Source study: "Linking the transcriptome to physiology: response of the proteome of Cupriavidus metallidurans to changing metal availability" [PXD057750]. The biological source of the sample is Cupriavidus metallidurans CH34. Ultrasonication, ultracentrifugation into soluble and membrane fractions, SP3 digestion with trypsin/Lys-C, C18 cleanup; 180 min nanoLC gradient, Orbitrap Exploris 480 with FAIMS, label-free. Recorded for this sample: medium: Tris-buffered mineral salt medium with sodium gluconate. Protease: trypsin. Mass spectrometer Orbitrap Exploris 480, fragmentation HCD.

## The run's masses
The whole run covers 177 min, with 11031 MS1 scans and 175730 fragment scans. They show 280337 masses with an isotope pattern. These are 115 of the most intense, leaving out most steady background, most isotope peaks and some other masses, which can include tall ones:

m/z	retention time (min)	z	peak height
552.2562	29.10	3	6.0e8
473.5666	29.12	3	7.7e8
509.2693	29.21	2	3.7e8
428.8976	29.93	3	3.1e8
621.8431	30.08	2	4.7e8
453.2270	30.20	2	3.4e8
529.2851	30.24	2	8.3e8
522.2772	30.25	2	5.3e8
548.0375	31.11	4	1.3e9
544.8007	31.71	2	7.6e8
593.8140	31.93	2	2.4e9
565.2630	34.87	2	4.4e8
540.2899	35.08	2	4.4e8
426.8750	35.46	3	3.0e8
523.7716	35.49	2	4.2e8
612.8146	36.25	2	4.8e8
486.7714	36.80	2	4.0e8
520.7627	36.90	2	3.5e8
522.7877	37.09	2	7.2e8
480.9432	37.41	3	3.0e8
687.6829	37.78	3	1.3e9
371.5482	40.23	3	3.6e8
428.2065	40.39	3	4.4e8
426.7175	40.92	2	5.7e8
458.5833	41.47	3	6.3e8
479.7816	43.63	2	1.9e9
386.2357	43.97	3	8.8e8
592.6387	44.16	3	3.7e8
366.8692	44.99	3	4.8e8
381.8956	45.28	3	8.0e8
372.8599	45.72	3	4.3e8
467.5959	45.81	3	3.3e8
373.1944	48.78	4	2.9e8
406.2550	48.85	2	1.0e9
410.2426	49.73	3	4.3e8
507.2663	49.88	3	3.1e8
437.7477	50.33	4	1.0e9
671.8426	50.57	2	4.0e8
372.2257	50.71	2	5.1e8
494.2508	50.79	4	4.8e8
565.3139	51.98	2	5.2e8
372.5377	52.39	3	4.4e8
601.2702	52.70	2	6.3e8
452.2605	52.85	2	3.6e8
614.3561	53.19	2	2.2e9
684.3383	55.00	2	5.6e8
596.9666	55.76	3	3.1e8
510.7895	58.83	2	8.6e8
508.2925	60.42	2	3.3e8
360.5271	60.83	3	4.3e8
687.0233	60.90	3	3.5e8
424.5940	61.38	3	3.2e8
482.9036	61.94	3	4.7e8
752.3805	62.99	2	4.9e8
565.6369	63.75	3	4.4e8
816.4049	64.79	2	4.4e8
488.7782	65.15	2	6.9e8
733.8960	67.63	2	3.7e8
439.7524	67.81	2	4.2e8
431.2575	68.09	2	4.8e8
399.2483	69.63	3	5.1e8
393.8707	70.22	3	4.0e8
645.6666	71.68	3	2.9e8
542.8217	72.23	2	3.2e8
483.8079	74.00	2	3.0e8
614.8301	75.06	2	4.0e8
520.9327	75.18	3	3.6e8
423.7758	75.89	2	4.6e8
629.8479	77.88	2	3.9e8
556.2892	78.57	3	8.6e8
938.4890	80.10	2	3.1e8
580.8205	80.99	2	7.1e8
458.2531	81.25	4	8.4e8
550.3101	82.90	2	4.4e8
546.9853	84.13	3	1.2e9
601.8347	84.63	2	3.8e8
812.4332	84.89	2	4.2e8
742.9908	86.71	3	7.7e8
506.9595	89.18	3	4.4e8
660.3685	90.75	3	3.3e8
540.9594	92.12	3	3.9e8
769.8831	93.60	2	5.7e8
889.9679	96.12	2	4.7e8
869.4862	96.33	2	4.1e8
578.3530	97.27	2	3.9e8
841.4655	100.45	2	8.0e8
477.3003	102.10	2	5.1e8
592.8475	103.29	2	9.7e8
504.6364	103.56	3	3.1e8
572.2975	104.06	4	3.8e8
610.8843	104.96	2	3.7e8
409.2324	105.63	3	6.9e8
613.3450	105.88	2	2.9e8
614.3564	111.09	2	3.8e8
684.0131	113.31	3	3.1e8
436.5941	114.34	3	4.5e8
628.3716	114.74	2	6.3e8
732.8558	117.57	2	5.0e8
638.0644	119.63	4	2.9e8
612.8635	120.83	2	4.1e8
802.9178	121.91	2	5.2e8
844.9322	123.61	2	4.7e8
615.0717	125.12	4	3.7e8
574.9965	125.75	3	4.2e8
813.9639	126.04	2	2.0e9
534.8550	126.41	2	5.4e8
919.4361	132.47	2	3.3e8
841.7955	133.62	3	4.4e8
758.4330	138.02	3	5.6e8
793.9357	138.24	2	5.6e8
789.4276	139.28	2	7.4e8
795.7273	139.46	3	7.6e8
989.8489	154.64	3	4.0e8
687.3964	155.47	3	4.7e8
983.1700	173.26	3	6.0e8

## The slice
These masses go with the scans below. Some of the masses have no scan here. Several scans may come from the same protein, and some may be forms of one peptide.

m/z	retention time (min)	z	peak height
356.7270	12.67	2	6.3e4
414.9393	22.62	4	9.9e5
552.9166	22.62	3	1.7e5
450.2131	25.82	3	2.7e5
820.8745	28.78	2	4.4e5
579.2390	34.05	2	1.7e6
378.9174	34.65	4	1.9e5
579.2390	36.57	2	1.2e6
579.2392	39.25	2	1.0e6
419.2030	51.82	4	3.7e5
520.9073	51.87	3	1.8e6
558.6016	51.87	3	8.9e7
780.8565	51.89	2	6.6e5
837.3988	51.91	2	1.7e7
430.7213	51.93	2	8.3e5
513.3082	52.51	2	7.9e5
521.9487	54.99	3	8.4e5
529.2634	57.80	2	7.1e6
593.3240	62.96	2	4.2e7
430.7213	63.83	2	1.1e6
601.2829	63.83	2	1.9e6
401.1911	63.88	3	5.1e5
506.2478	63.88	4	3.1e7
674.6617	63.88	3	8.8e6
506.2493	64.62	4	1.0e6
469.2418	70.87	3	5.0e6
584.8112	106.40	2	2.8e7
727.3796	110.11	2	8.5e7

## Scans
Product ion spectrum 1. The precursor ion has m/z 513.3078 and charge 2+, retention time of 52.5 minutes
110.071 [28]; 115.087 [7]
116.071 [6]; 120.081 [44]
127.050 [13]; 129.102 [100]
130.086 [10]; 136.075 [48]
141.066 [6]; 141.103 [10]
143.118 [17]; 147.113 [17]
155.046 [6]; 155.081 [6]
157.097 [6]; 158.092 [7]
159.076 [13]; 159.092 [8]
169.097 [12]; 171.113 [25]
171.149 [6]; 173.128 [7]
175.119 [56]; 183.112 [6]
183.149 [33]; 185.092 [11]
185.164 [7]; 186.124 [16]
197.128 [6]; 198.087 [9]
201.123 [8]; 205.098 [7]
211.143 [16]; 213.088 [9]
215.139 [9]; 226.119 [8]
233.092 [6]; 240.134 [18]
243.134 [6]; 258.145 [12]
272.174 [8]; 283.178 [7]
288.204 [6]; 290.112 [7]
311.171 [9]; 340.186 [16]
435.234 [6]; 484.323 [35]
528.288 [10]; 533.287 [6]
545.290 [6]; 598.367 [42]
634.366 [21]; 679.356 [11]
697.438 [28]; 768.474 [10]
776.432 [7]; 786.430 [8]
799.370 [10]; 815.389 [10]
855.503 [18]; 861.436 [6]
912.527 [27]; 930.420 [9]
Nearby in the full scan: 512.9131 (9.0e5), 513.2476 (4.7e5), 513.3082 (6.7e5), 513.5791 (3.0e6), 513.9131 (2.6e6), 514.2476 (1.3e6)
Plausible peptides:
  LGSAVNPVLR [almost certain, 99%]
Explained peaks:
- 143.118: a2+
- 158.092: y1-NH3+
- 171.113: b2+
- 175.119: y1+
- 240.134: b3-H2O+
- 258.145: b3+
- 288.204: y2+
- 311.171: b4-H2O+
- 484.323: y4+
- 598.367: y5+
- 697.438: y6+
- 768.474: y7+
- 855.503: y8+
- 912.527: y9+

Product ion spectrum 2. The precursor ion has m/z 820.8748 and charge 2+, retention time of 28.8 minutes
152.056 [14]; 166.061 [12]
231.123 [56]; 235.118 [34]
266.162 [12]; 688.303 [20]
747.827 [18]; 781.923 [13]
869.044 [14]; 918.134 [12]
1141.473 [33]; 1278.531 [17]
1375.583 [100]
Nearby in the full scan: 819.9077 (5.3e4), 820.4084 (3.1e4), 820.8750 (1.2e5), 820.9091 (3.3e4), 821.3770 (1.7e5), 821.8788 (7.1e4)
Plausible peptides:
  KHPHSMGEWSMASR [about even, 60%]
  anything else [about even, 40%]
Explained peaks:
- 235.118: int HP
- 266.162: b2+
- 747.827: y13-H2O++
- 1141.473: y10+
- 1278.531: y11+
- 1375.583: y12+

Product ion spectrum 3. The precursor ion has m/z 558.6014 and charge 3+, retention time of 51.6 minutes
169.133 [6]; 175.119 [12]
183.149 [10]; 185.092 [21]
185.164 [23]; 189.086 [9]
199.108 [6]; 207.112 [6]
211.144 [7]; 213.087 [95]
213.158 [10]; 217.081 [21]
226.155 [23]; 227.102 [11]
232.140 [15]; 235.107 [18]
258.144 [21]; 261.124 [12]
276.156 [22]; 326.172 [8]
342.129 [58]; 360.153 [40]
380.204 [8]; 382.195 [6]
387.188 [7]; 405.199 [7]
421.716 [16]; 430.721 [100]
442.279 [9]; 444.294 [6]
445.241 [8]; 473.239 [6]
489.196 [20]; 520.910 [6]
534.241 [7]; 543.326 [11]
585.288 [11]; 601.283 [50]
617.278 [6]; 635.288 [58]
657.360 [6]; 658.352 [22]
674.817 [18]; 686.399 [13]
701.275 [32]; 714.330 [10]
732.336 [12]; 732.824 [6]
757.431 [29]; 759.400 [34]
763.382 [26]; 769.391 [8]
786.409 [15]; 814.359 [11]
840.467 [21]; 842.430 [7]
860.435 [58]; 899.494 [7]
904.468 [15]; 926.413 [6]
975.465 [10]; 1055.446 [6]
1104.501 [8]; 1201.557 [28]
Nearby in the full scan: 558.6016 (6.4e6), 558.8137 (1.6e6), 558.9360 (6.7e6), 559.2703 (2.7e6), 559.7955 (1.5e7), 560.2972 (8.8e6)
Plausible peptides:
  IPDFPEDPKTEEEK [almost certain, 99%]
Explained peaks:
- 183.149: a2+
- 185.092: int PD-CO
- 199.108: int PE-CO
- 211.144: b2+
- 213.087: int PD
- 226.155: int PK
- 227.102: int PE
- 258.144: y2-H2O+
- 276.156: y2+
- 326.172: b3+
- 342.129: int PED
- 360.153: int PDF
- 382.195: y6++
- 387.188: y3-H2O+
- 405.199: y3+
- 421.716: y7-H2O++
- 430.721: y7++
- 445.241: a4+
- 473.239: b4+
- 489.196: int DFPE
- 520.910: y13+++
- 534.241: y4+
- 585.288: int PKTEE
- 601.283: y10++
- 617.278: y5-H2O+
- 635.288: y5+
- 674.817: y11++
- 701.275: int PDFPED
- 714.330: int PKTEEE
- 732.336: y12++
- 763.382: y6+
- 814.359: b7+
- 842.430: y7-H2O+
- 860.435: y7+
- 975.465: y8+
- 1104.501: y9+
- 1201.557: y10+
Likely interfering peptide: VLM[Oxidation]ANQLVGR (2+), giving y1+ 175.119, b2+ 213.158, y2+ 232.140, y4+ 444.294, y6+ 686.399, y7+ 757.431, y8+ 904.468

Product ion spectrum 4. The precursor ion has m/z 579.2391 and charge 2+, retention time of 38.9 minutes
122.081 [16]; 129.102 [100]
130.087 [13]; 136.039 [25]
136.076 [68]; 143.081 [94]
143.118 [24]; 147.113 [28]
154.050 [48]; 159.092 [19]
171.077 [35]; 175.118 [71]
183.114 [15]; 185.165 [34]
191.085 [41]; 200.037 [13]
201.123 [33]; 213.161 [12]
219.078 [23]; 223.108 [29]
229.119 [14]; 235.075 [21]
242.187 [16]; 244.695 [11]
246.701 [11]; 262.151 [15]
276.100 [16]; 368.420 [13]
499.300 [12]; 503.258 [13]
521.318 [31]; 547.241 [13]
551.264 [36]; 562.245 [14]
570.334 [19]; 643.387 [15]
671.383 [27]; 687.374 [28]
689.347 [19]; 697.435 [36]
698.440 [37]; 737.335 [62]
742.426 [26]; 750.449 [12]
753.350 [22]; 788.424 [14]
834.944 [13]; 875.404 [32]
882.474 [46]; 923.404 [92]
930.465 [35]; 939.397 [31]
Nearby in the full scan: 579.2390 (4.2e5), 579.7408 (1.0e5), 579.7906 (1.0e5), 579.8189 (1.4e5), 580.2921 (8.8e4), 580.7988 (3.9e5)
Plausible peptides:
  SM[Oxidation]GEWSMASR [almost certain, 98%]
Explained peaks:
- 159.092: imm W
- 171.077: b2-CH4SO+
- 175.118: y1+
- 235.075: b2+
- 262.151: y2+
- 547.241: prec-CH4SO++
- 551.264: y5+
- 737.335: y6+
- 923.404: y8+

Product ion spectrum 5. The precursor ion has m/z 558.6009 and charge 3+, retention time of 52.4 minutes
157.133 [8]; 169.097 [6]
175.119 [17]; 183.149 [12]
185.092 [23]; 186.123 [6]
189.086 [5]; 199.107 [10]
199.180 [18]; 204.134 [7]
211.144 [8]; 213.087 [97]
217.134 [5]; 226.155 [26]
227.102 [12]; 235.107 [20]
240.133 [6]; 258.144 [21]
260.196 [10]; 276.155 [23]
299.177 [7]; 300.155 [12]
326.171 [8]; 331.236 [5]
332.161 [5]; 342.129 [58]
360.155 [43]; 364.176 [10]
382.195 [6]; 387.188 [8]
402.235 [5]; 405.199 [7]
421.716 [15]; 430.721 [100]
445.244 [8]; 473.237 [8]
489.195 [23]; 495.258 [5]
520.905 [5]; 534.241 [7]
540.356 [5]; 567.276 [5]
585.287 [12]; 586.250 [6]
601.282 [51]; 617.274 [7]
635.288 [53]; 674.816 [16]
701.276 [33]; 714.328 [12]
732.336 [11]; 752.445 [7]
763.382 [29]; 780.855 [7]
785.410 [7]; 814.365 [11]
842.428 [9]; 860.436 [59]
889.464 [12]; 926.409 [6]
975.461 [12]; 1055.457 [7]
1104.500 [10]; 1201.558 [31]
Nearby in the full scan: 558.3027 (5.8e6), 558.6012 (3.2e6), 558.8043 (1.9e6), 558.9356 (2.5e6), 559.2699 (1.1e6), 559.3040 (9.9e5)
The same precursor as scan 3. Shared peaks include scan 3's y7++, y8+, y9+, y10+, y10++, y11++, y12++ and y13+++.
Plausible peptides:
  IPDFPEDPKTEEEK [almost certain, 99%]
Explained peaks:
- 183.149: a2+
- 185.092: int PD-CO
- 199.107: int PE-CO
- 211.144: b2+
- 213.087: int PD
- 226.155: int PK
- 227.102: int PE
- 258.144: y2-H2O+
- 276.155: y2+
- 326.171: b3+
- 342.129: int PED
- 360.155: int PDF
- 382.195: y6++
- 387.188: y3-H2O+
- 405.199: y3+
- 421.716: y7-H2O++
- 430.721: y7++
- 445.244: a4+
- 473.237: b4+
- 489.195: int DFPE
- 520.905: y13+++
- 534.241: y4+
- 567.276: int PEDPK
- 585.287: int PKTEE
- 586.250: int PDFPE
- 601.282: y10++
- 617.274: y5-H2O+
- 635.288: y5+
- 674.816: y11++
- 701.276: int PDFPED
- 714.328: int PKTEEE
- 732.336: y12++
- 763.382: y6+
- 780.855: y13++
- 814.365: b7+
- 842.428: y7-H2O+
- 860.436: y7+
- 975.461: y8+
- 1104.500: y9+
- 1201.558: y10+

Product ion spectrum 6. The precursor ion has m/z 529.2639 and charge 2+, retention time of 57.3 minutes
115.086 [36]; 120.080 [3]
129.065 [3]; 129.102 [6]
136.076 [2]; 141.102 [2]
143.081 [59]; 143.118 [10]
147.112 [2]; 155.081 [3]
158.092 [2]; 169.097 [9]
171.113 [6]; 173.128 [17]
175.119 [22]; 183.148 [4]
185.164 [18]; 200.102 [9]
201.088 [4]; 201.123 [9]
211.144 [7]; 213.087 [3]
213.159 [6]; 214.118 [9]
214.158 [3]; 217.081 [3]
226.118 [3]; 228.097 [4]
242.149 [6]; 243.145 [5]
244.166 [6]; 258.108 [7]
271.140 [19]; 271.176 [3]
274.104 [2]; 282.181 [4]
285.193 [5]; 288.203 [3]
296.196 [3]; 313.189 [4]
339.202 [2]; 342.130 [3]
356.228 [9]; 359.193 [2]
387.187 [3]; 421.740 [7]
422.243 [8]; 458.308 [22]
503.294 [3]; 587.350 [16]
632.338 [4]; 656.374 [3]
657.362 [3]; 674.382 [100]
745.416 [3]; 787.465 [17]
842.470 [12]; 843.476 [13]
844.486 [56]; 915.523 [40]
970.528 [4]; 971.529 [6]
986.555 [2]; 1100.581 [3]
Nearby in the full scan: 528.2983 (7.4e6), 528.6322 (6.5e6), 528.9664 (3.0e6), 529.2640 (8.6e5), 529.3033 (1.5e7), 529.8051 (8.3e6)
Relative to scan 5, this peptide measures about 616.27 Da lighter. The peaks in common include scan 5's b2+. Moved by the same mass: scan 5's y6+ to 147.112 (y1+ here), y7+ to 244.166 (y2+ here), y8+ to 359.193 (y3+ here).
Plausible peptides:
  IPDFPEDPK [highly likely, 90%]
Explained peaks:
- 120.080: imm F
- 129.102: y1-H2O+
- 147.112: y1+
- 183.148: a2+
- 211.144: b2+
- 244.166: y2+
- 359.193: y3+
Likely interfering peptide: AAAGISEGLIR (2+), giving b2+ 143.081, y1+ 175.119, b3+ 214.118, b4+ 271.140, y2+ 288.203, y4+ 458.308, y5+ 587.350, y6+ 674.382, y7+ 787.465, y8+ 844.486, y9+ 915.523

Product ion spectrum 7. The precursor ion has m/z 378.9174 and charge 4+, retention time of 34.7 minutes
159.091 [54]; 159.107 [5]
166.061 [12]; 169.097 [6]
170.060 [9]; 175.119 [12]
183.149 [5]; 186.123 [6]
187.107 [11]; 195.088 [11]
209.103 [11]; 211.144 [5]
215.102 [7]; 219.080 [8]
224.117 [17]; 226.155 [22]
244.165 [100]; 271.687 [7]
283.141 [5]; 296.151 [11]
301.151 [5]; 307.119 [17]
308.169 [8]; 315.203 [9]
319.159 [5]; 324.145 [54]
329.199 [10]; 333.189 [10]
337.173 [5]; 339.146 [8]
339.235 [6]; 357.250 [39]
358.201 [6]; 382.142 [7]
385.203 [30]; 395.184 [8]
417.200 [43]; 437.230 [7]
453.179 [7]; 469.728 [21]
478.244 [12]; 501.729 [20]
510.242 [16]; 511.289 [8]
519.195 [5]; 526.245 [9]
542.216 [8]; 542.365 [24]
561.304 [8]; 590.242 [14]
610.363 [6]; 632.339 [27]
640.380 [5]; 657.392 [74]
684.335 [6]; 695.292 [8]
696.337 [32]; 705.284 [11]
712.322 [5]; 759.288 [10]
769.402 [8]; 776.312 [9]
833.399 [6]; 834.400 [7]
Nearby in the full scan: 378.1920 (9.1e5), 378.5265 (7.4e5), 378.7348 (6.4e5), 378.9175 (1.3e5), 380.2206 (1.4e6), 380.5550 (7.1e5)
Plausible peptides:
  HPHSMGEWSMASR [highly likely, 90%]
Explained peaks:
- 159.091: imm W
- 175.119: y1+
- 324.145: b6++
- 333.189: y3+
- 590.242: b5+
- 776.312: b7+
Likely interfering peptide: IWHAM[Oxidation]YAPK (3+), giving y2+ 244.165, y3+ 315.203, b3+ 437.230, y6+ 696.337, y7+ 833.399

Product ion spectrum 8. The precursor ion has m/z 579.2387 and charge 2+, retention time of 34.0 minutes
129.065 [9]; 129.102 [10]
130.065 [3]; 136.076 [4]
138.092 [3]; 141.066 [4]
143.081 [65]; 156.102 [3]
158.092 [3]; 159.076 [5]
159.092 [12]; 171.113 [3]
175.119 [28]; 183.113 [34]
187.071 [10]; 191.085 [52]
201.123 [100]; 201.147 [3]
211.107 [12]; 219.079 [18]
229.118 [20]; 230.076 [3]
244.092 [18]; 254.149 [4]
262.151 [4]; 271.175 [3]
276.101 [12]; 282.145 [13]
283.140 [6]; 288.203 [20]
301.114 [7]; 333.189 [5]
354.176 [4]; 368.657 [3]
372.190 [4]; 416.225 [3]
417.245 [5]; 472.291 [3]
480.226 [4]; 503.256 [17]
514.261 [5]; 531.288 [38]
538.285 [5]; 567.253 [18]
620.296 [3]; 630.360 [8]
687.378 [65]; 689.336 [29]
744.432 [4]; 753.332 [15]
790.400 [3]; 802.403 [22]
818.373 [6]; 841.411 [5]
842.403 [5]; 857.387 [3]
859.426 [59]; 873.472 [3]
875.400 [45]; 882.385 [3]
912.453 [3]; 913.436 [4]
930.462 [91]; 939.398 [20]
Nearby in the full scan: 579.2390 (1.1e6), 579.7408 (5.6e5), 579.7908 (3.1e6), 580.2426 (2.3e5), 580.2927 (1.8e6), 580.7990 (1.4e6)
Plausible peptides:
  SMGEWSM[Oxidation]ASR [almost certain, 99%]
Explained peaks:
- 158.092: y1-NH3+
- 159.092: imm W
- 175.119: y1+
- 191.085: a2+
- 219.079: b2+
- 262.151: y2+
- 276.101: b3+
- 333.189: y3+
- 368.657: y6-NH3++
- 416.225: y4-CH4SO+
- 480.226: y4+
- 503.256: y5-CH4SO+
- 567.253: y5+
- 689.336: y6-CH4SO+
- 753.332: y6+
- 818.373: y7-CH4SO+
- 875.400: y8-CH4SO+
- 882.385: y7+
- 939.398: y8+

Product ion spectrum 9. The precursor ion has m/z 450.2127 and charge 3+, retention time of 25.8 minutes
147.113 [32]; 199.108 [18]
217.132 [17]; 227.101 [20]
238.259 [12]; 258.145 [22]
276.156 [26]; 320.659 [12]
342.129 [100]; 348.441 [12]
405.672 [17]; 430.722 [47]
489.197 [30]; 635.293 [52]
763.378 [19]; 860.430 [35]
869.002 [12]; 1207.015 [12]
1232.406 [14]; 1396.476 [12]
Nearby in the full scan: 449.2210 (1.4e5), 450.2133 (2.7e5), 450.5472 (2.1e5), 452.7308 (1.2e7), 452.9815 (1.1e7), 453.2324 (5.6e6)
Compared with scan 5, this peptide measures about 325.16 Da lighter. Recurring here: scan 5's y2+, y5+, y6+, y7+ and y7++. Shifted by that mass: that scan's b7+ to 489.197 (b4+ here).
Plausible peptides:
  FPEDPKTEEEK [almost certain, 99%]
Explained peaks:
- 147.113: y1+
- 199.108: int PE-CO
- 217.132: a2+
- 227.101: int PE
- 258.145: y2-H2O+
- 276.156: y2+
- 342.129: int PED
- 430.722: y7++
- 489.197: b4+
- 635.293: y5+
- 763.378: y6+
- 860.430: y7+

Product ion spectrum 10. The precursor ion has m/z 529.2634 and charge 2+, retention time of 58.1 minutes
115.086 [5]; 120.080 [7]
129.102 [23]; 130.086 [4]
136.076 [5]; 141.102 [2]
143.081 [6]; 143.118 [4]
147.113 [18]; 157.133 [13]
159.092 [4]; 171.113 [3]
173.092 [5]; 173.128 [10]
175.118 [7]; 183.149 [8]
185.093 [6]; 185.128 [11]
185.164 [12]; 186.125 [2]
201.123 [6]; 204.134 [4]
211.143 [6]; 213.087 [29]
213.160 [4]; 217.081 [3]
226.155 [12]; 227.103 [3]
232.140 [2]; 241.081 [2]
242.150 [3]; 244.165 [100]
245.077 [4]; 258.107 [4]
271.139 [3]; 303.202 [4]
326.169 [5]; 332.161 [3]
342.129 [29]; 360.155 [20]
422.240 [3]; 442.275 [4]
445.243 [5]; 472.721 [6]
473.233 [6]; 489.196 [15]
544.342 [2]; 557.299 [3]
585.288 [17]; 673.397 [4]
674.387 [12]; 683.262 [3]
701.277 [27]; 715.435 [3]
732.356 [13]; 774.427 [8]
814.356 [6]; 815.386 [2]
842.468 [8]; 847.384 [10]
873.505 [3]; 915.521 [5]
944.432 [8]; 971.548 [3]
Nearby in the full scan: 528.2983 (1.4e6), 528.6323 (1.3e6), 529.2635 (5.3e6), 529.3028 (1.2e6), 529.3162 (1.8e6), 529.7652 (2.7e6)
Same precursor as scan 6. The peaks in common include scan 6's b2+, y1+ and y2+.
Plausible peptides:
  IPDFPEDPK [almost certain, 99%]
Explained peaks:
- 120.080: imm F
- 129.102: y1-H2O+
- 130.086: y1-NH3+
- 147.113: y1+
- 183.149: a2+
- 211.143: b2+
- 226.155: y2-H2O+
- 244.165: y2+
- 326.169: b3+
- 342.129: int PED
- 360.155: int PDF
- 445.243: a4+
- 472.721: y8++
- 473.233: b4+
- 489.196: int DFPE
- 585.288: y5+
- 701.277: int PDFPED
- 732.356: y6+
- 814.356: b7+
- 847.384: y7+
- 944.432: y8+

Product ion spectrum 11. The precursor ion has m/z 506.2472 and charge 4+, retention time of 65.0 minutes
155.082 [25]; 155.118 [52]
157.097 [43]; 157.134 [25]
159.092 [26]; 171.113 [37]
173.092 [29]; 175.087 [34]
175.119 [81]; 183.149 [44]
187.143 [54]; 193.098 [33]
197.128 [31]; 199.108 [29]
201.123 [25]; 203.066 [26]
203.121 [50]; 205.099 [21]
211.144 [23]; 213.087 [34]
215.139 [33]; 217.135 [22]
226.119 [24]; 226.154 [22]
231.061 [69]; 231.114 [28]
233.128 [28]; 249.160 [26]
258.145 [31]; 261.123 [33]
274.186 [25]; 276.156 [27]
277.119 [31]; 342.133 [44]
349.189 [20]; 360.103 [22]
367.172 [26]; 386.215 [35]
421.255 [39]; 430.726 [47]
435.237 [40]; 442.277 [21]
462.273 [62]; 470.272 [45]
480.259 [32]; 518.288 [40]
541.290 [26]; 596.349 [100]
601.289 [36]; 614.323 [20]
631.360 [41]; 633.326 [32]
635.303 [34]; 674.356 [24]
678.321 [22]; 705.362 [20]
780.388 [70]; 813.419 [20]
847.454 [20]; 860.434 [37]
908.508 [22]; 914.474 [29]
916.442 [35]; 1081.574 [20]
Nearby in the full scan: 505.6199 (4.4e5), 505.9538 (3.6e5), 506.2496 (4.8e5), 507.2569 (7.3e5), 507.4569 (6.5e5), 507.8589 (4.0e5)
Relative to scan 3, the neutral mass is about 348.18 Da heavier. The peaks in common include scan 3's y2+, y7+, y7++ and y10++. Shifted by that mass: scan 3's b3+ to 674.356 (b6+ here).
Plausible peptides:
  GYKIPDFPEDPKTEEEK [highly likely, 90%]
Explained peaks:
- 193.098: a2+
- 258.145: y2-H2O+
- 276.156: y2+
- 349.189: b3+
- 430.726: y7++
- 462.273: b4+
- 601.289: y10++
- 674.356: b6+
- 860.434: y7+

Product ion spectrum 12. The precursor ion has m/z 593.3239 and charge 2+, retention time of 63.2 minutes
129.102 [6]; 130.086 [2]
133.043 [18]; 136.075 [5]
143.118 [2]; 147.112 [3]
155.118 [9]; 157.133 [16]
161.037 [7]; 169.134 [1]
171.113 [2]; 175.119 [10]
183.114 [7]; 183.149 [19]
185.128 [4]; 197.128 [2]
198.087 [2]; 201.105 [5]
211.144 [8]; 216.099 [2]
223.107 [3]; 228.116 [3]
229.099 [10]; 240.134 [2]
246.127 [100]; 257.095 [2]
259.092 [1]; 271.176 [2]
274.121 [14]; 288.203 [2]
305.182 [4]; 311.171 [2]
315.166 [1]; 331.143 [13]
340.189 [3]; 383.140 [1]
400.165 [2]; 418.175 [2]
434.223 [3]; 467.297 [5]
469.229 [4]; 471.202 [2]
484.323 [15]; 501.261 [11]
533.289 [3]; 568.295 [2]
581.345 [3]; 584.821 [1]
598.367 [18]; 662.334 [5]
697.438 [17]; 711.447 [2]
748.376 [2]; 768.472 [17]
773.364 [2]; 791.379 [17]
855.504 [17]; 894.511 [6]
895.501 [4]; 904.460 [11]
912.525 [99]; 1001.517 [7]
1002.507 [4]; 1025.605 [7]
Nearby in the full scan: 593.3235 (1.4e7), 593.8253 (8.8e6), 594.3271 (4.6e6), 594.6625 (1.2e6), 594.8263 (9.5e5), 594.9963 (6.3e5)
Against scan 1, the neutral mass is about 160.03 Da heavier. The peaks in common include that scan's y1+, y2+, y4+, y5+, y6+, y7+, y8+ and y9+. Shifted by that mass: that scan's b2+ to 331.143 (b3+ here), b3+ to 418.175 (b4+ here).
Plausible peptides:
  C[Carbamidomethyl]LGSAVNPVLR [almost certain, 99%]
Explained peaks:
- 133.043: a1+
- 143.118: int LG-CO
- 169.134: int PV-CO
- 171.113: int LG
- 175.119: y1+
- 197.128: int PV
- 198.087: int GSA-H2O
- 216.099: int GSA
- 246.127: a2+
- 271.176: y2-NH3+
- 274.121: b2+
- 288.203: y2+
- 311.171: int VNP
- 315.166: int GSAV
- 331.143: b3+
- 400.165: b4-H2O+
- 418.175: b4+
- 467.297: y4-NH3+
- 471.202: b5-H2O+
- 484.323: y4+
- 581.345: y5-NH3+
- 598.367: y5+
- 697.438: y6+
- 768.472: y7+
- 855.504: y8+
- 894.511: y9-H2O+
- 895.501: y9-NH3+
- 912.525: y9+
- 1025.605: y10+

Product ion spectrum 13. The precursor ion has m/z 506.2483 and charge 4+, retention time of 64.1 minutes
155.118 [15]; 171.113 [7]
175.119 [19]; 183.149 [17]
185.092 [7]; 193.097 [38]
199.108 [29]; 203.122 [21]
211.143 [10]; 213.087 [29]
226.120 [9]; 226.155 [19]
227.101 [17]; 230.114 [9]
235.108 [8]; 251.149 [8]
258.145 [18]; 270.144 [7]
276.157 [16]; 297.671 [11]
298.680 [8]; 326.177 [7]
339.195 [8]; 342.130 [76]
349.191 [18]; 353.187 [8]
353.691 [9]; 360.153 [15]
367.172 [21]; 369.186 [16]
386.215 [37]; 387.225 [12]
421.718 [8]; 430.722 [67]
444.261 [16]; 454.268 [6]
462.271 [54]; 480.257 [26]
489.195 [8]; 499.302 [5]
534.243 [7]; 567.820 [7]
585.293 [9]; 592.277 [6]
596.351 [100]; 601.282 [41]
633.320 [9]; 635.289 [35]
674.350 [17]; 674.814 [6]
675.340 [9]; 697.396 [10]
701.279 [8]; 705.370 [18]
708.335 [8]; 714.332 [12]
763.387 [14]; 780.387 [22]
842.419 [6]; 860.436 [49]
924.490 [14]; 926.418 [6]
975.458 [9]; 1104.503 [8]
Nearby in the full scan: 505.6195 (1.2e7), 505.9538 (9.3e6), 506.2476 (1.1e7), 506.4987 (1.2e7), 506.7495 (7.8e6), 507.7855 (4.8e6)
Same precursor as scan 11. Shared peaks include scan 11's b3+, b4+, b6+, y2+, y7+, y7++ and y10++.
Plausible peptides:
  GYKIPDFPEDPKTEEEK [almost certain, 99%]
Explained peaks:
- 193.097: a2+
- 258.145: y2-H2O+
- 276.157: y2+
- 342.130: int PED
- 349.191: b3+
- 360.153: int PDF
- 421.718: y7-H2O++
- 430.722: y7++
- 444.261: b4-H2O+
- 454.268: int KIPD
- 462.271: b4+
- 489.195: int DFPE
- 534.243: y4+
- 592.277: y10-H2O++
- 601.282: y10++
- 635.289: y5+
- 674.350: b6+
- 674.814: y11++
- 701.279: int PDFPED
- 714.332: int PKTEEE
- 763.387: y6+
- 842.419: y7-H2O+
- 860.436: y7+
- 975.458: y8+
- 1104.503: y9+
Likely interfering peptide: TQHLPQITPLPNR (3+), giving y1+ 175.119, b2+ 230.114, b3+ 367.172, y3+ 386.215, b4+ 480.257, y4+ 499.302, y5+ 596.351, y6+ 697.396, b6+ 705.370

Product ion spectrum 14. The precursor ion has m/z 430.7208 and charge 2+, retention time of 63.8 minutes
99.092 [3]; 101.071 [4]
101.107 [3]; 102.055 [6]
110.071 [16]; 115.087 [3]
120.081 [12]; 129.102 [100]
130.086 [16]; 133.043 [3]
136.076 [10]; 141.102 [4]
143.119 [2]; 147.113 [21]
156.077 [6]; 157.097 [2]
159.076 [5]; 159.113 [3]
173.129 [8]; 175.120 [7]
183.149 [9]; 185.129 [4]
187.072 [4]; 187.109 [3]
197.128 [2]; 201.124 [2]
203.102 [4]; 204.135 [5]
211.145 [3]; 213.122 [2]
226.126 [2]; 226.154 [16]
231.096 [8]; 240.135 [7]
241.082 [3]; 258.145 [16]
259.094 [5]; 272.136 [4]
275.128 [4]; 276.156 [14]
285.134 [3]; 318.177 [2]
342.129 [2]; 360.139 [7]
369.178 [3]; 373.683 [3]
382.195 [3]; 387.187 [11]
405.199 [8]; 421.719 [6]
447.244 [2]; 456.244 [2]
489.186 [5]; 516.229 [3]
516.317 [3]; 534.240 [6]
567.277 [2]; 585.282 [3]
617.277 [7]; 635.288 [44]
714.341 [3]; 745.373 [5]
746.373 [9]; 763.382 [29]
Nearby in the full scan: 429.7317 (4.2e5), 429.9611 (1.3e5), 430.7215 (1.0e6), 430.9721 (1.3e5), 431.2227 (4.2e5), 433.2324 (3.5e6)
Relative to scan 9, this peptide measures about 488.19 Da lighter. Shared peaks include scan 9's y1+, y2+, y5+ and y6+.
Plausible peptides:
  PKTEEEK [almost certain, 99%]
Explained peaks:
- 101.107: imm K
- 102.055: imm E
- 129.102: y1-H2O+
- 130.086: y1-NH3+
- 147.113: y1+
- 203.102: int TE-CO
- 226.154: b2+
- 231.096: int TE
- 241.082: int EE-H2O
- 258.145: y2-H2O+
- 259.094: int EE
- 276.156: y2+
- 342.129: int TEE-H2O
- 360.139: int TEE
- 373.683: y6-NH3++
- 382.195: y6++
- 387.187: y3-H2O+
- 405.199: y3+
- 421.719: prec-H2O++
- 456.244: b4+
- 489.186: int TEEE
- 516.229: y4-H2O+
- 534.240: y4+
- 567.277: b5-H2O+
- 585.282: b5+
- 617.277: y5-H2O+
- 635.288: y5+
- 745.373: y6-H2O+
- 763.382: y6+

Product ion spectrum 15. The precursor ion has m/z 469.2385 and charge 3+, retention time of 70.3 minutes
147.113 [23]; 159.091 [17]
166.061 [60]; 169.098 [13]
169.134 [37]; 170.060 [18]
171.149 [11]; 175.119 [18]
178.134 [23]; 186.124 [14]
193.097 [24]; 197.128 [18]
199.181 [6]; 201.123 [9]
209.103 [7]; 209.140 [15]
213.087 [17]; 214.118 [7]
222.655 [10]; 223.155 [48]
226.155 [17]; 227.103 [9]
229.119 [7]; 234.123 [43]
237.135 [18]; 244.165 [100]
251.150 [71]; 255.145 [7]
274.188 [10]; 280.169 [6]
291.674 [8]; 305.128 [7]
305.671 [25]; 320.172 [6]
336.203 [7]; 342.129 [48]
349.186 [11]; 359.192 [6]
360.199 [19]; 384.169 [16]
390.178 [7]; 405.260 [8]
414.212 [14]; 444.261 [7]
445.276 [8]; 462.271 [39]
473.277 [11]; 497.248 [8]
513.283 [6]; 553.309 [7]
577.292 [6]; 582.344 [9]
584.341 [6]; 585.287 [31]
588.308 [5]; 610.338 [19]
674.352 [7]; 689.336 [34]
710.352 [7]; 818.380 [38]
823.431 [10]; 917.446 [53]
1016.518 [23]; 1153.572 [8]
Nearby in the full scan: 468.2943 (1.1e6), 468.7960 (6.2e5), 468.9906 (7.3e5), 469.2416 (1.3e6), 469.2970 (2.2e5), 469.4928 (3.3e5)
Relative to scan 6, this peptide measures about 348.18 Da heavier. Shared peaks include that scan's y1+, y2+ and y3+.
Plausible peptides:
  GYKIPDFPEDPK [almost certain, 98%]
Explained peaks:
- 147.113: y1+
- 193.097: a2+
- 226.155: y2-H2O+
- 244.165: y2+
- 280.169: b5++
- 342.129: int PED
- 349.186: b3+
- 359.192: y3+
- 444.261: b4-H2O+
- 462.271: b4+
- 585.287: y5+
- 674.352: b6+

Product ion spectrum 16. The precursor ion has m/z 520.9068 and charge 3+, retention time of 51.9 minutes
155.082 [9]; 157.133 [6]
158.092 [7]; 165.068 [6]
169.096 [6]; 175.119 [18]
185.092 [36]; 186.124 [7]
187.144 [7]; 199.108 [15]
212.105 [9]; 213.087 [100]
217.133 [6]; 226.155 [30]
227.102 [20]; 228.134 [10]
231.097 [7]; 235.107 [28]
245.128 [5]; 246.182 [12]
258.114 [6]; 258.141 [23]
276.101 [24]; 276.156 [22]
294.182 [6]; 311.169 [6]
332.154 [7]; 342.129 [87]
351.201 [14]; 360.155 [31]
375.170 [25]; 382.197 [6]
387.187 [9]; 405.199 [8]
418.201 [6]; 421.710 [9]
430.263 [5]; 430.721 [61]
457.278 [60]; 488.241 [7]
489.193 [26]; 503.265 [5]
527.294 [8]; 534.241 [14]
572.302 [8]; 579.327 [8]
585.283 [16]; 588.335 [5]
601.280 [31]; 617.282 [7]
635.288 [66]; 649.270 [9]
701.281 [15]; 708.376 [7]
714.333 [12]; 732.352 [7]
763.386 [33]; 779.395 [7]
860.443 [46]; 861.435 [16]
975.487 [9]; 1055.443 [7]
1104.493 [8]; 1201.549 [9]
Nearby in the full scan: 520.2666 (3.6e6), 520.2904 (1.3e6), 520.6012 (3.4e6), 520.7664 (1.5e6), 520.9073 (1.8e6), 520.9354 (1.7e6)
Relative to scan 5, this peptide measures about 113.08 Da lighter. The two peak together, so the shorter may have broken off the longer in the ion source. Recurring here: that scan's y5+, y6+, y6++, y7+, y7++, y9+, y10+ and y10++. Shifted by that mass: scan 5's b3+ to 213.087 (b2+ here), b4+ to 360.155 (b3+ here), b7+ to 701.281 (b6+ here).
Plausible peptides:
  PDFPEDPKTEEEK [almost certain, 99%]
Explained peaks:
- 185.092: a2+
- 199.108: int PE-CO
- 213.087: b2+
- 217.133: int FP-CO
- 226.155: int PK
- 227.102: int PE
- 231.097: int TE
- 245.128: int FP
- 258.141: y2-H2O+
- 276.156: y2+
- 332.154: a3+
- 342.129: int PED
- 360.155: b3+
- 382.197: y6++
- 387.187: y3-H2O+
- 405.199: y3+
- 421.710: y7-H2O++
- 430.721: y7++
- 488.241: y8++
- 534.241: y4+
- 601.280: y10++
- 617.282: y5-H2O+
- 635.288: y5+
- 701.281: b6+
- 714.333: int PKTEEE
- 763.386: y6+
- 860.443: y7+
- 1104.493: y9+
- 1201.549: y10+

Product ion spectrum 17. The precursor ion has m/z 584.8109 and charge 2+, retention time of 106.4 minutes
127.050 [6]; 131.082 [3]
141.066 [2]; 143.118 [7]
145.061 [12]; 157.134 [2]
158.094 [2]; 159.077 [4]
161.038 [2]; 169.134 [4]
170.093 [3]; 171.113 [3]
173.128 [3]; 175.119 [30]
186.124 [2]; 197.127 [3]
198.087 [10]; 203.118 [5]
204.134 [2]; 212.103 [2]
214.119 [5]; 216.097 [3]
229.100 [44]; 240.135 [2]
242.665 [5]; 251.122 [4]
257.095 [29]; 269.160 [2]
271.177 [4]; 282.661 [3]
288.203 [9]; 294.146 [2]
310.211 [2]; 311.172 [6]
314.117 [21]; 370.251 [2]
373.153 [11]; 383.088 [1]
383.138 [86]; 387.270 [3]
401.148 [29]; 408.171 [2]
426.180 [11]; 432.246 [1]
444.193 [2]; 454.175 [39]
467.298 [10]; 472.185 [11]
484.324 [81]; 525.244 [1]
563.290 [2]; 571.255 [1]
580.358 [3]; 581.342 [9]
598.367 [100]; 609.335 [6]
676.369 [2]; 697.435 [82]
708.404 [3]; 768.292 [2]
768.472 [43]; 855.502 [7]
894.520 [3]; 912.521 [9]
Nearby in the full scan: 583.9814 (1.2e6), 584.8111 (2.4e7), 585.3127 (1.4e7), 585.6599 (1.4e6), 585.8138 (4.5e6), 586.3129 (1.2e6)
Relative to scan 12, the neutral mass is about 17.03 Da lighter. Shared peaks include that scan's y1+, y2+, y4+, y5+, y6+, y7+, y8+ and y9+. Shifted by that mass: that scan's b2+ to 257.095, b3+ to 314.117, b4+ to 401.148.
Plausible peptides:
  C[Pyro-carbamidomethyl]LGSAVNPVLR [more likely than not, 75%]
  anything else [less likely, 25%]
Explained peaks:
- 127.050: int GS-H2O
- 131.082: int SA-CO
- 141.066: int SA-H2O
- 143.118: int LG-CO
- 145.061: int GS
- 158.094: y1-NH3+
- 159.077: int SA
- 169.134: int PV-CO
- 171.113: int LG
- 175.119: y1+
- 186.124: int VN-CO
- 197.127: int PV
- 198.087: int GSA-H2O
- 212.103: int NP
- 214.119: int VN
- 216.097: int GSA
- 229.100: a2+
- 257.095: b2+
- 271.177: y2-NH3+
- 288.203: y2+
- 310.211: int PVL
- 311.172: int VNP
- 314.117: b3+
- 373.153: a4+
- 383.138: b4-H2O+
- 387.270: y3+
- 401.148: b4+
- 444.193: a5+
- 454.175: b5-H2O+
- 467.298: y4-NH3+
- 472.185: b5+
- 484.324: y4+
- 571.255: b6+
- 581.342: y5-NH3+
- 598.367: y5+
- 697.435: y6+
- 768.472: y7+
- 855.502: y8+
- 894.520: y9-H2O+
- 912.521: y9+

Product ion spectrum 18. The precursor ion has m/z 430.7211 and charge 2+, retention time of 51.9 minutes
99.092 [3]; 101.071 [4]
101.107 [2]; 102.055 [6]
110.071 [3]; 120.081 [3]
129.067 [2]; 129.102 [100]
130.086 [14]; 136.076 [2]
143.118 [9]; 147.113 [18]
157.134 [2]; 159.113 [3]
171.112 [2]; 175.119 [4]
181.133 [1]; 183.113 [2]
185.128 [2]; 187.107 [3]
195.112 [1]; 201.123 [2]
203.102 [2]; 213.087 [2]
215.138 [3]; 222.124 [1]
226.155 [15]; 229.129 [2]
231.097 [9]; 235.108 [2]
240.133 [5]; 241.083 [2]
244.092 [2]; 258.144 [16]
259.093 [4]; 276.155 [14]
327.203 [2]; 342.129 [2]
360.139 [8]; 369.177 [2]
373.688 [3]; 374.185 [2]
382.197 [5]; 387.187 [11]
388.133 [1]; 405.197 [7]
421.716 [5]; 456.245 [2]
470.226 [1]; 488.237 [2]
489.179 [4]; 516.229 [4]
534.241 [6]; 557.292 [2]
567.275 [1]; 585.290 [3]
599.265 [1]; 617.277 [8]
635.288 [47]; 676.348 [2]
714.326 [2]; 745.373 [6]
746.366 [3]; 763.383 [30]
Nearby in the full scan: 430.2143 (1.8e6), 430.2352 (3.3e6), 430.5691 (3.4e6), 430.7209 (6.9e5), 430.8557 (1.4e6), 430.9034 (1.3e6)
Same precursor as scan 14, but 12 min earlier. Shared peaks include that scan's b5+, y1+, y2+, y3+, y4+, y5+, y6+ and y6++.
Plausible peptides:
  PKTEEEK [almost certain, 99%]
Explained peaks:
- 101.107: imm K
- 102.055: imm E
- 129.102: y1-H2O+
- 130.086: y1-NH3+
- 147.113: y1+
- 203.102: int TE-CO
- 213.087: int TE-H2O
- 226.155: b2+
- 231.097: int TE
- 241.083: int EE-H2O
- 258.144: y2-H2O+
- 259.093: int EE
- 276.155: y2+
- 327.203: b3+
- 342.129: int TEE-H2O
- 360.139: int TEE
- 382.197: y6++
- 387.187: y3-H2O+
- 388.133: int EEE
- 405.197: y3+
- 421.716: prec-H2O++
- 456.245: b4+
- 488.237: int KTEE
- 489.179: int TEEE
- 516.229: y4-H2O+
- 534.241: y4+
- 557.292: a5+
- 567.275: b5-H2O+
- 585.290: b5+
- 617.277: y5-H2O+
- 635.288: y5+
- 714.326: b6+
- 745.373: y6-H2O+
- 763.383: y6+

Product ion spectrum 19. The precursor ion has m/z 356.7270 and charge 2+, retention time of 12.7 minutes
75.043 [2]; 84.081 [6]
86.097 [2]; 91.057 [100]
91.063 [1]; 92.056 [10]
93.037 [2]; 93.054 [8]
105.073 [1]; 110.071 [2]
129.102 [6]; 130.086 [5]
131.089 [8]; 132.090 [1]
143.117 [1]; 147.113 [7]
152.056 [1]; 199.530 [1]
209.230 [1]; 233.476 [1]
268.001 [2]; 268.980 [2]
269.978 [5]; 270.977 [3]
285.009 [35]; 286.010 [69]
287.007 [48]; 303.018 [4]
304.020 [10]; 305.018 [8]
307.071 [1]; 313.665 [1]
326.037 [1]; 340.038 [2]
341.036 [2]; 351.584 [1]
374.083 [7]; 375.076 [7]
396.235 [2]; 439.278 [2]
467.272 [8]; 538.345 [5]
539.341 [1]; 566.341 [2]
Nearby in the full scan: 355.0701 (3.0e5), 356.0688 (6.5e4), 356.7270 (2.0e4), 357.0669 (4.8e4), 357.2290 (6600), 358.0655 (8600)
Plausible peptides:
  RAPAAVK [less likely, 35%]
  anything else [more likely than not, 65%]
Explained peaks:
- 84.081: imm K-NH3
- 129.102: y1-H2O+
- 130.086: y1-NH3+
- 147.113: y1+
- 396.235: b4+
- 439.278: a5+
- 467.272: b5+
- 538.345: a6+
- 566.341: b6+

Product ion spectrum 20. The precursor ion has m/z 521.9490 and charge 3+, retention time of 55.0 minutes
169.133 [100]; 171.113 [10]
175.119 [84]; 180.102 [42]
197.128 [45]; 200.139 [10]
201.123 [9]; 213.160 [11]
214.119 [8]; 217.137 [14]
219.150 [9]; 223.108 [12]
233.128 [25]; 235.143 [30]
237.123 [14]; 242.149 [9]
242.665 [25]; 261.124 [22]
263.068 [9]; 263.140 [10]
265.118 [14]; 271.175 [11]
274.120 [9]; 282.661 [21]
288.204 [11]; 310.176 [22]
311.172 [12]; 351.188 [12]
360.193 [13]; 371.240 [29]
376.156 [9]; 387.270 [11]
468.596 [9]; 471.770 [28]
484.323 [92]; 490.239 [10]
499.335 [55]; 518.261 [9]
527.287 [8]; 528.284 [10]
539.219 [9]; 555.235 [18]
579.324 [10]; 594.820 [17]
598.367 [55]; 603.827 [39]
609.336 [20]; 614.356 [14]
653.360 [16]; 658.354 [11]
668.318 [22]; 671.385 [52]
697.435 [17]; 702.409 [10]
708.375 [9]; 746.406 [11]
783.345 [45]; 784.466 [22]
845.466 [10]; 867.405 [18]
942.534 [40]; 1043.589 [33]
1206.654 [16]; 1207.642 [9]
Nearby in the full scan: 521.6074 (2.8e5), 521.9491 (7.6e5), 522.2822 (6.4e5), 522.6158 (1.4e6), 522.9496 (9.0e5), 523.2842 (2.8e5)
Relative to scan 12, the neutral mass is about 378.19 Da heavier. Recurring here: that scan's y1+, y2+, y4+, y5+ and y6+.
Plausible peptides:
  YSKC[Carbamidomethyl]LGSAVNPVLR [highly likely, 95%]
Explained peaks:
- 175.119: y1+
- 223.108: a2+
- 242.665: y4++
- 271.175: y2-NH3+
- 288.204: y2+
- 311.172: int VNP
- 387.270: y3+
- 484.323: y4+
- 539.219: b4+
- 598.367: y5+
- 697.435: y6+
- 867.405: b8+

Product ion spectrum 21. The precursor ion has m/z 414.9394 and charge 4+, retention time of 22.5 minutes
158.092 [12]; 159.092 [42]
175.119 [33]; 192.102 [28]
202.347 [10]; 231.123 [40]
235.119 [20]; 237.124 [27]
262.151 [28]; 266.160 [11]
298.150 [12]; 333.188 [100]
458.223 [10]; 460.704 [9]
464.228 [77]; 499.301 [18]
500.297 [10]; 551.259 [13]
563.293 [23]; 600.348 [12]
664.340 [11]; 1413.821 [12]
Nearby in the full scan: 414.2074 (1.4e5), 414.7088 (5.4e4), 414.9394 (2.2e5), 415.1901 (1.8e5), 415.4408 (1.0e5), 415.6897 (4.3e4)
Relative to scan 4, this peptide measures about 499.26 Da heavier. Shared peaks include that scan's y1+, y2+ and y5+.
Plausible peptides:
  KHPHSM[Oxidation]GEWSMASR [almost certain, 99%]
Explained peaks:
- 158.092: y1-NH3+
- 159.092: imm W
- 175.119: y1+
- 235.119: int HP
- 262.151: y2+
- 266.160: b2+
- 333.188: y3+
- 460.704: b8++
- 464.228: y4+
- 551.259: y5+

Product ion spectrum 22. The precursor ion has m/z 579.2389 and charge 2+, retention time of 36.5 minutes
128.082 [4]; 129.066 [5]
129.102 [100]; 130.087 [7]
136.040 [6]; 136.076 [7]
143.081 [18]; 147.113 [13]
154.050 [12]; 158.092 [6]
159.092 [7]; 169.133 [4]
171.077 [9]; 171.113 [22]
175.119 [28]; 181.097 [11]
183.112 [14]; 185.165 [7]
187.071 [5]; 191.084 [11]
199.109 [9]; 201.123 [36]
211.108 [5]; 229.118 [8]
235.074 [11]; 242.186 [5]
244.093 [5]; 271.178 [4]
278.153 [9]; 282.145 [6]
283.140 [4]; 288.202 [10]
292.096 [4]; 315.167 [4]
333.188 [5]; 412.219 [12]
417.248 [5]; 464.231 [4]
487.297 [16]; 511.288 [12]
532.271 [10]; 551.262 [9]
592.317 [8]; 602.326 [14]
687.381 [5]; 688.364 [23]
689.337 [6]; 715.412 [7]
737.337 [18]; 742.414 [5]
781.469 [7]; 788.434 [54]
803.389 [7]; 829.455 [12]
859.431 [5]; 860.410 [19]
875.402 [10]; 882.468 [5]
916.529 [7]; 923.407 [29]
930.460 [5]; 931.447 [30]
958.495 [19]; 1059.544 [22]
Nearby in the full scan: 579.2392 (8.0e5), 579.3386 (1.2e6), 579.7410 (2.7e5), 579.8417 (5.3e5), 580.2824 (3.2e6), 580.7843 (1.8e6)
The same precursor as scan 4, but 2 min earlier. Recurring here: scan 4's b2+, y1+, y5+, y6+ and y8+.
Plausible peptides:
  SM[Oxidation]GEWSMASR [highly likely, 90%]
Explained peaks:
- 158.092: y1-NH3+
- 159.092: imm W
- 171.077: b2-CH4SO+
- 175.119: y1+
- 235.074: b2+
- 292.096: b3+
- 333.188: y3+
- 464.231: y4+
- 551.262: y5+
- 737.337: y6+
- 923.407: y8+

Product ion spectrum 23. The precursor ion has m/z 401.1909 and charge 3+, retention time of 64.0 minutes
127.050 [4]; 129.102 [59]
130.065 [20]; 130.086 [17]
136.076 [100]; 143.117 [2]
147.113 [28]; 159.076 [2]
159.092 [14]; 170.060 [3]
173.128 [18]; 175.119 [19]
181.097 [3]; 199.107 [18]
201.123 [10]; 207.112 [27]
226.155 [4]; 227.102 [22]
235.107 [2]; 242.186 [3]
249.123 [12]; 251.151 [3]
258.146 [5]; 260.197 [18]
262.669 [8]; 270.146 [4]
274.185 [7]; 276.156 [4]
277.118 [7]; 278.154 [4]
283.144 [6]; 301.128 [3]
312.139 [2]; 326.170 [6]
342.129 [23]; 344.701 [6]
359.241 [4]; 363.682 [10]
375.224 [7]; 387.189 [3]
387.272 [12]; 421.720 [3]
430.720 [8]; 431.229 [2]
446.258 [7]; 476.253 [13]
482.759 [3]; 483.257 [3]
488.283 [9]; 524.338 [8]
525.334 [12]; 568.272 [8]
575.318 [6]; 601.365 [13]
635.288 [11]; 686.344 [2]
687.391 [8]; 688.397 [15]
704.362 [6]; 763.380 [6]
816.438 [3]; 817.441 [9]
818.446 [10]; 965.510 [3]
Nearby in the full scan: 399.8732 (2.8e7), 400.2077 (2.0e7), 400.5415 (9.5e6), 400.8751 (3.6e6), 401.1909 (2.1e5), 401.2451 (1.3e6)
Relative to scan 9, the neutral mass is about 147.07 Da lighter. The peaks in common include scan 9's y1+, y2+, y5+, y6+ and y7++. Shifted by that mass: that scan's b4+ to 342.129 (b3+ here).
Plausible peptides:
  PEDPKTEEEK [almost certain, 99%]
Explained peaks:
- 129.102: y1-H2O+
- 130.086: y1-NH3+
- 147.113: y1+
- 199.107: a2+
- 227.102: b2+
- 258.146: y2-H2O+
- 276.156: y2+
- 342.129: b3+
- 387.189: y3-H2O+
- 421.720: y7-H2O++
- 430.720: y7++
- 635.288: y5+
- 763.380: y6+

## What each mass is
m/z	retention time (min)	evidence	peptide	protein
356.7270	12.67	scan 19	RAPAAVK (only a guess)	icdA, if the peptide is right
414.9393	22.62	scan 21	KHPHSM[Oxidation]GEWSMASR	icdA
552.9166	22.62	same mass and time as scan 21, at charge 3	KHPHSM[Oxidation]GEWSMASR	icdA
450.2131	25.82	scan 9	FPEDPKTEEEK	icdA
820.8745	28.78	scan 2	KHPHSMGEWSMASR (uncertain)	icdA, if the peptide is right
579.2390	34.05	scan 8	SMGEWSM[Oxidation]ASR	icdA
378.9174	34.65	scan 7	HPHSMGEWSMASR	icdA
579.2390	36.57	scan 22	SM[Oxidation]GEWSMASR	icdA
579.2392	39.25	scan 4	SM[Oxidation]GEWSMASR	icdA
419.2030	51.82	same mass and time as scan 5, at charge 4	IPDFPEDPKTEEEK	icdA
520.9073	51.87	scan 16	PDFPEDPKTEEEK	icdA
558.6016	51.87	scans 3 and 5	IPDFPEDPKTEEEK	icdA
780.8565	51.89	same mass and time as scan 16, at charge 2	PDFPEDPKTEEEK	icdA
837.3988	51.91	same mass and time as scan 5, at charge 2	IPDFPEDPKTEEEK	icdA
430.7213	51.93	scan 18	PKTEEEK	icdA
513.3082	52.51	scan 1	LGSAVNPVLR	icdA
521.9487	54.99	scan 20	YSKC[Carbamidomethyl]LGSAVNPVLR	icdA
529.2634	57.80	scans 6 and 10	IPDFPEDPK	icdA
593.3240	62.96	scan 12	C[Carbamidomethyl]LGSAVNPVLR	icdA
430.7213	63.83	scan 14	PKTEEEK	icdA
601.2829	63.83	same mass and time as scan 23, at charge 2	PEDPKTEEEK	icdA
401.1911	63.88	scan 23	PEDPKTEEEK	icdA
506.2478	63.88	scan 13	GYKIPDFPEDPKTEEEK	icdA
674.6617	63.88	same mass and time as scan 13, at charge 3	GYKIPDFPEDPKTEEEK	icdA
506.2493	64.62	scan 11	GYKIPDFPEDPKTEEEK	icdA
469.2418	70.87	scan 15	GYKIPDFPEDPK	icdA
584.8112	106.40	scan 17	C[Pyro-carbamidomethyl]LGSAVNPVLR (uncertain)	icdA, if the peptide is right
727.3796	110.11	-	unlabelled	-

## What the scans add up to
- Scans 1, 3, 4, 5, 6, 7, 8, 9, 10, 11, 12, 13, 14, 15, 16, 18, 20, 21, 22 and 23: 14 peptides of Isocitrate dehydrogenase [NADP] (icdA, Q1LGX5). These scans cover residues 106-122, 128-141 and 159-172 of its 747 residues. Scans 2, 17 and 19 may belong here too.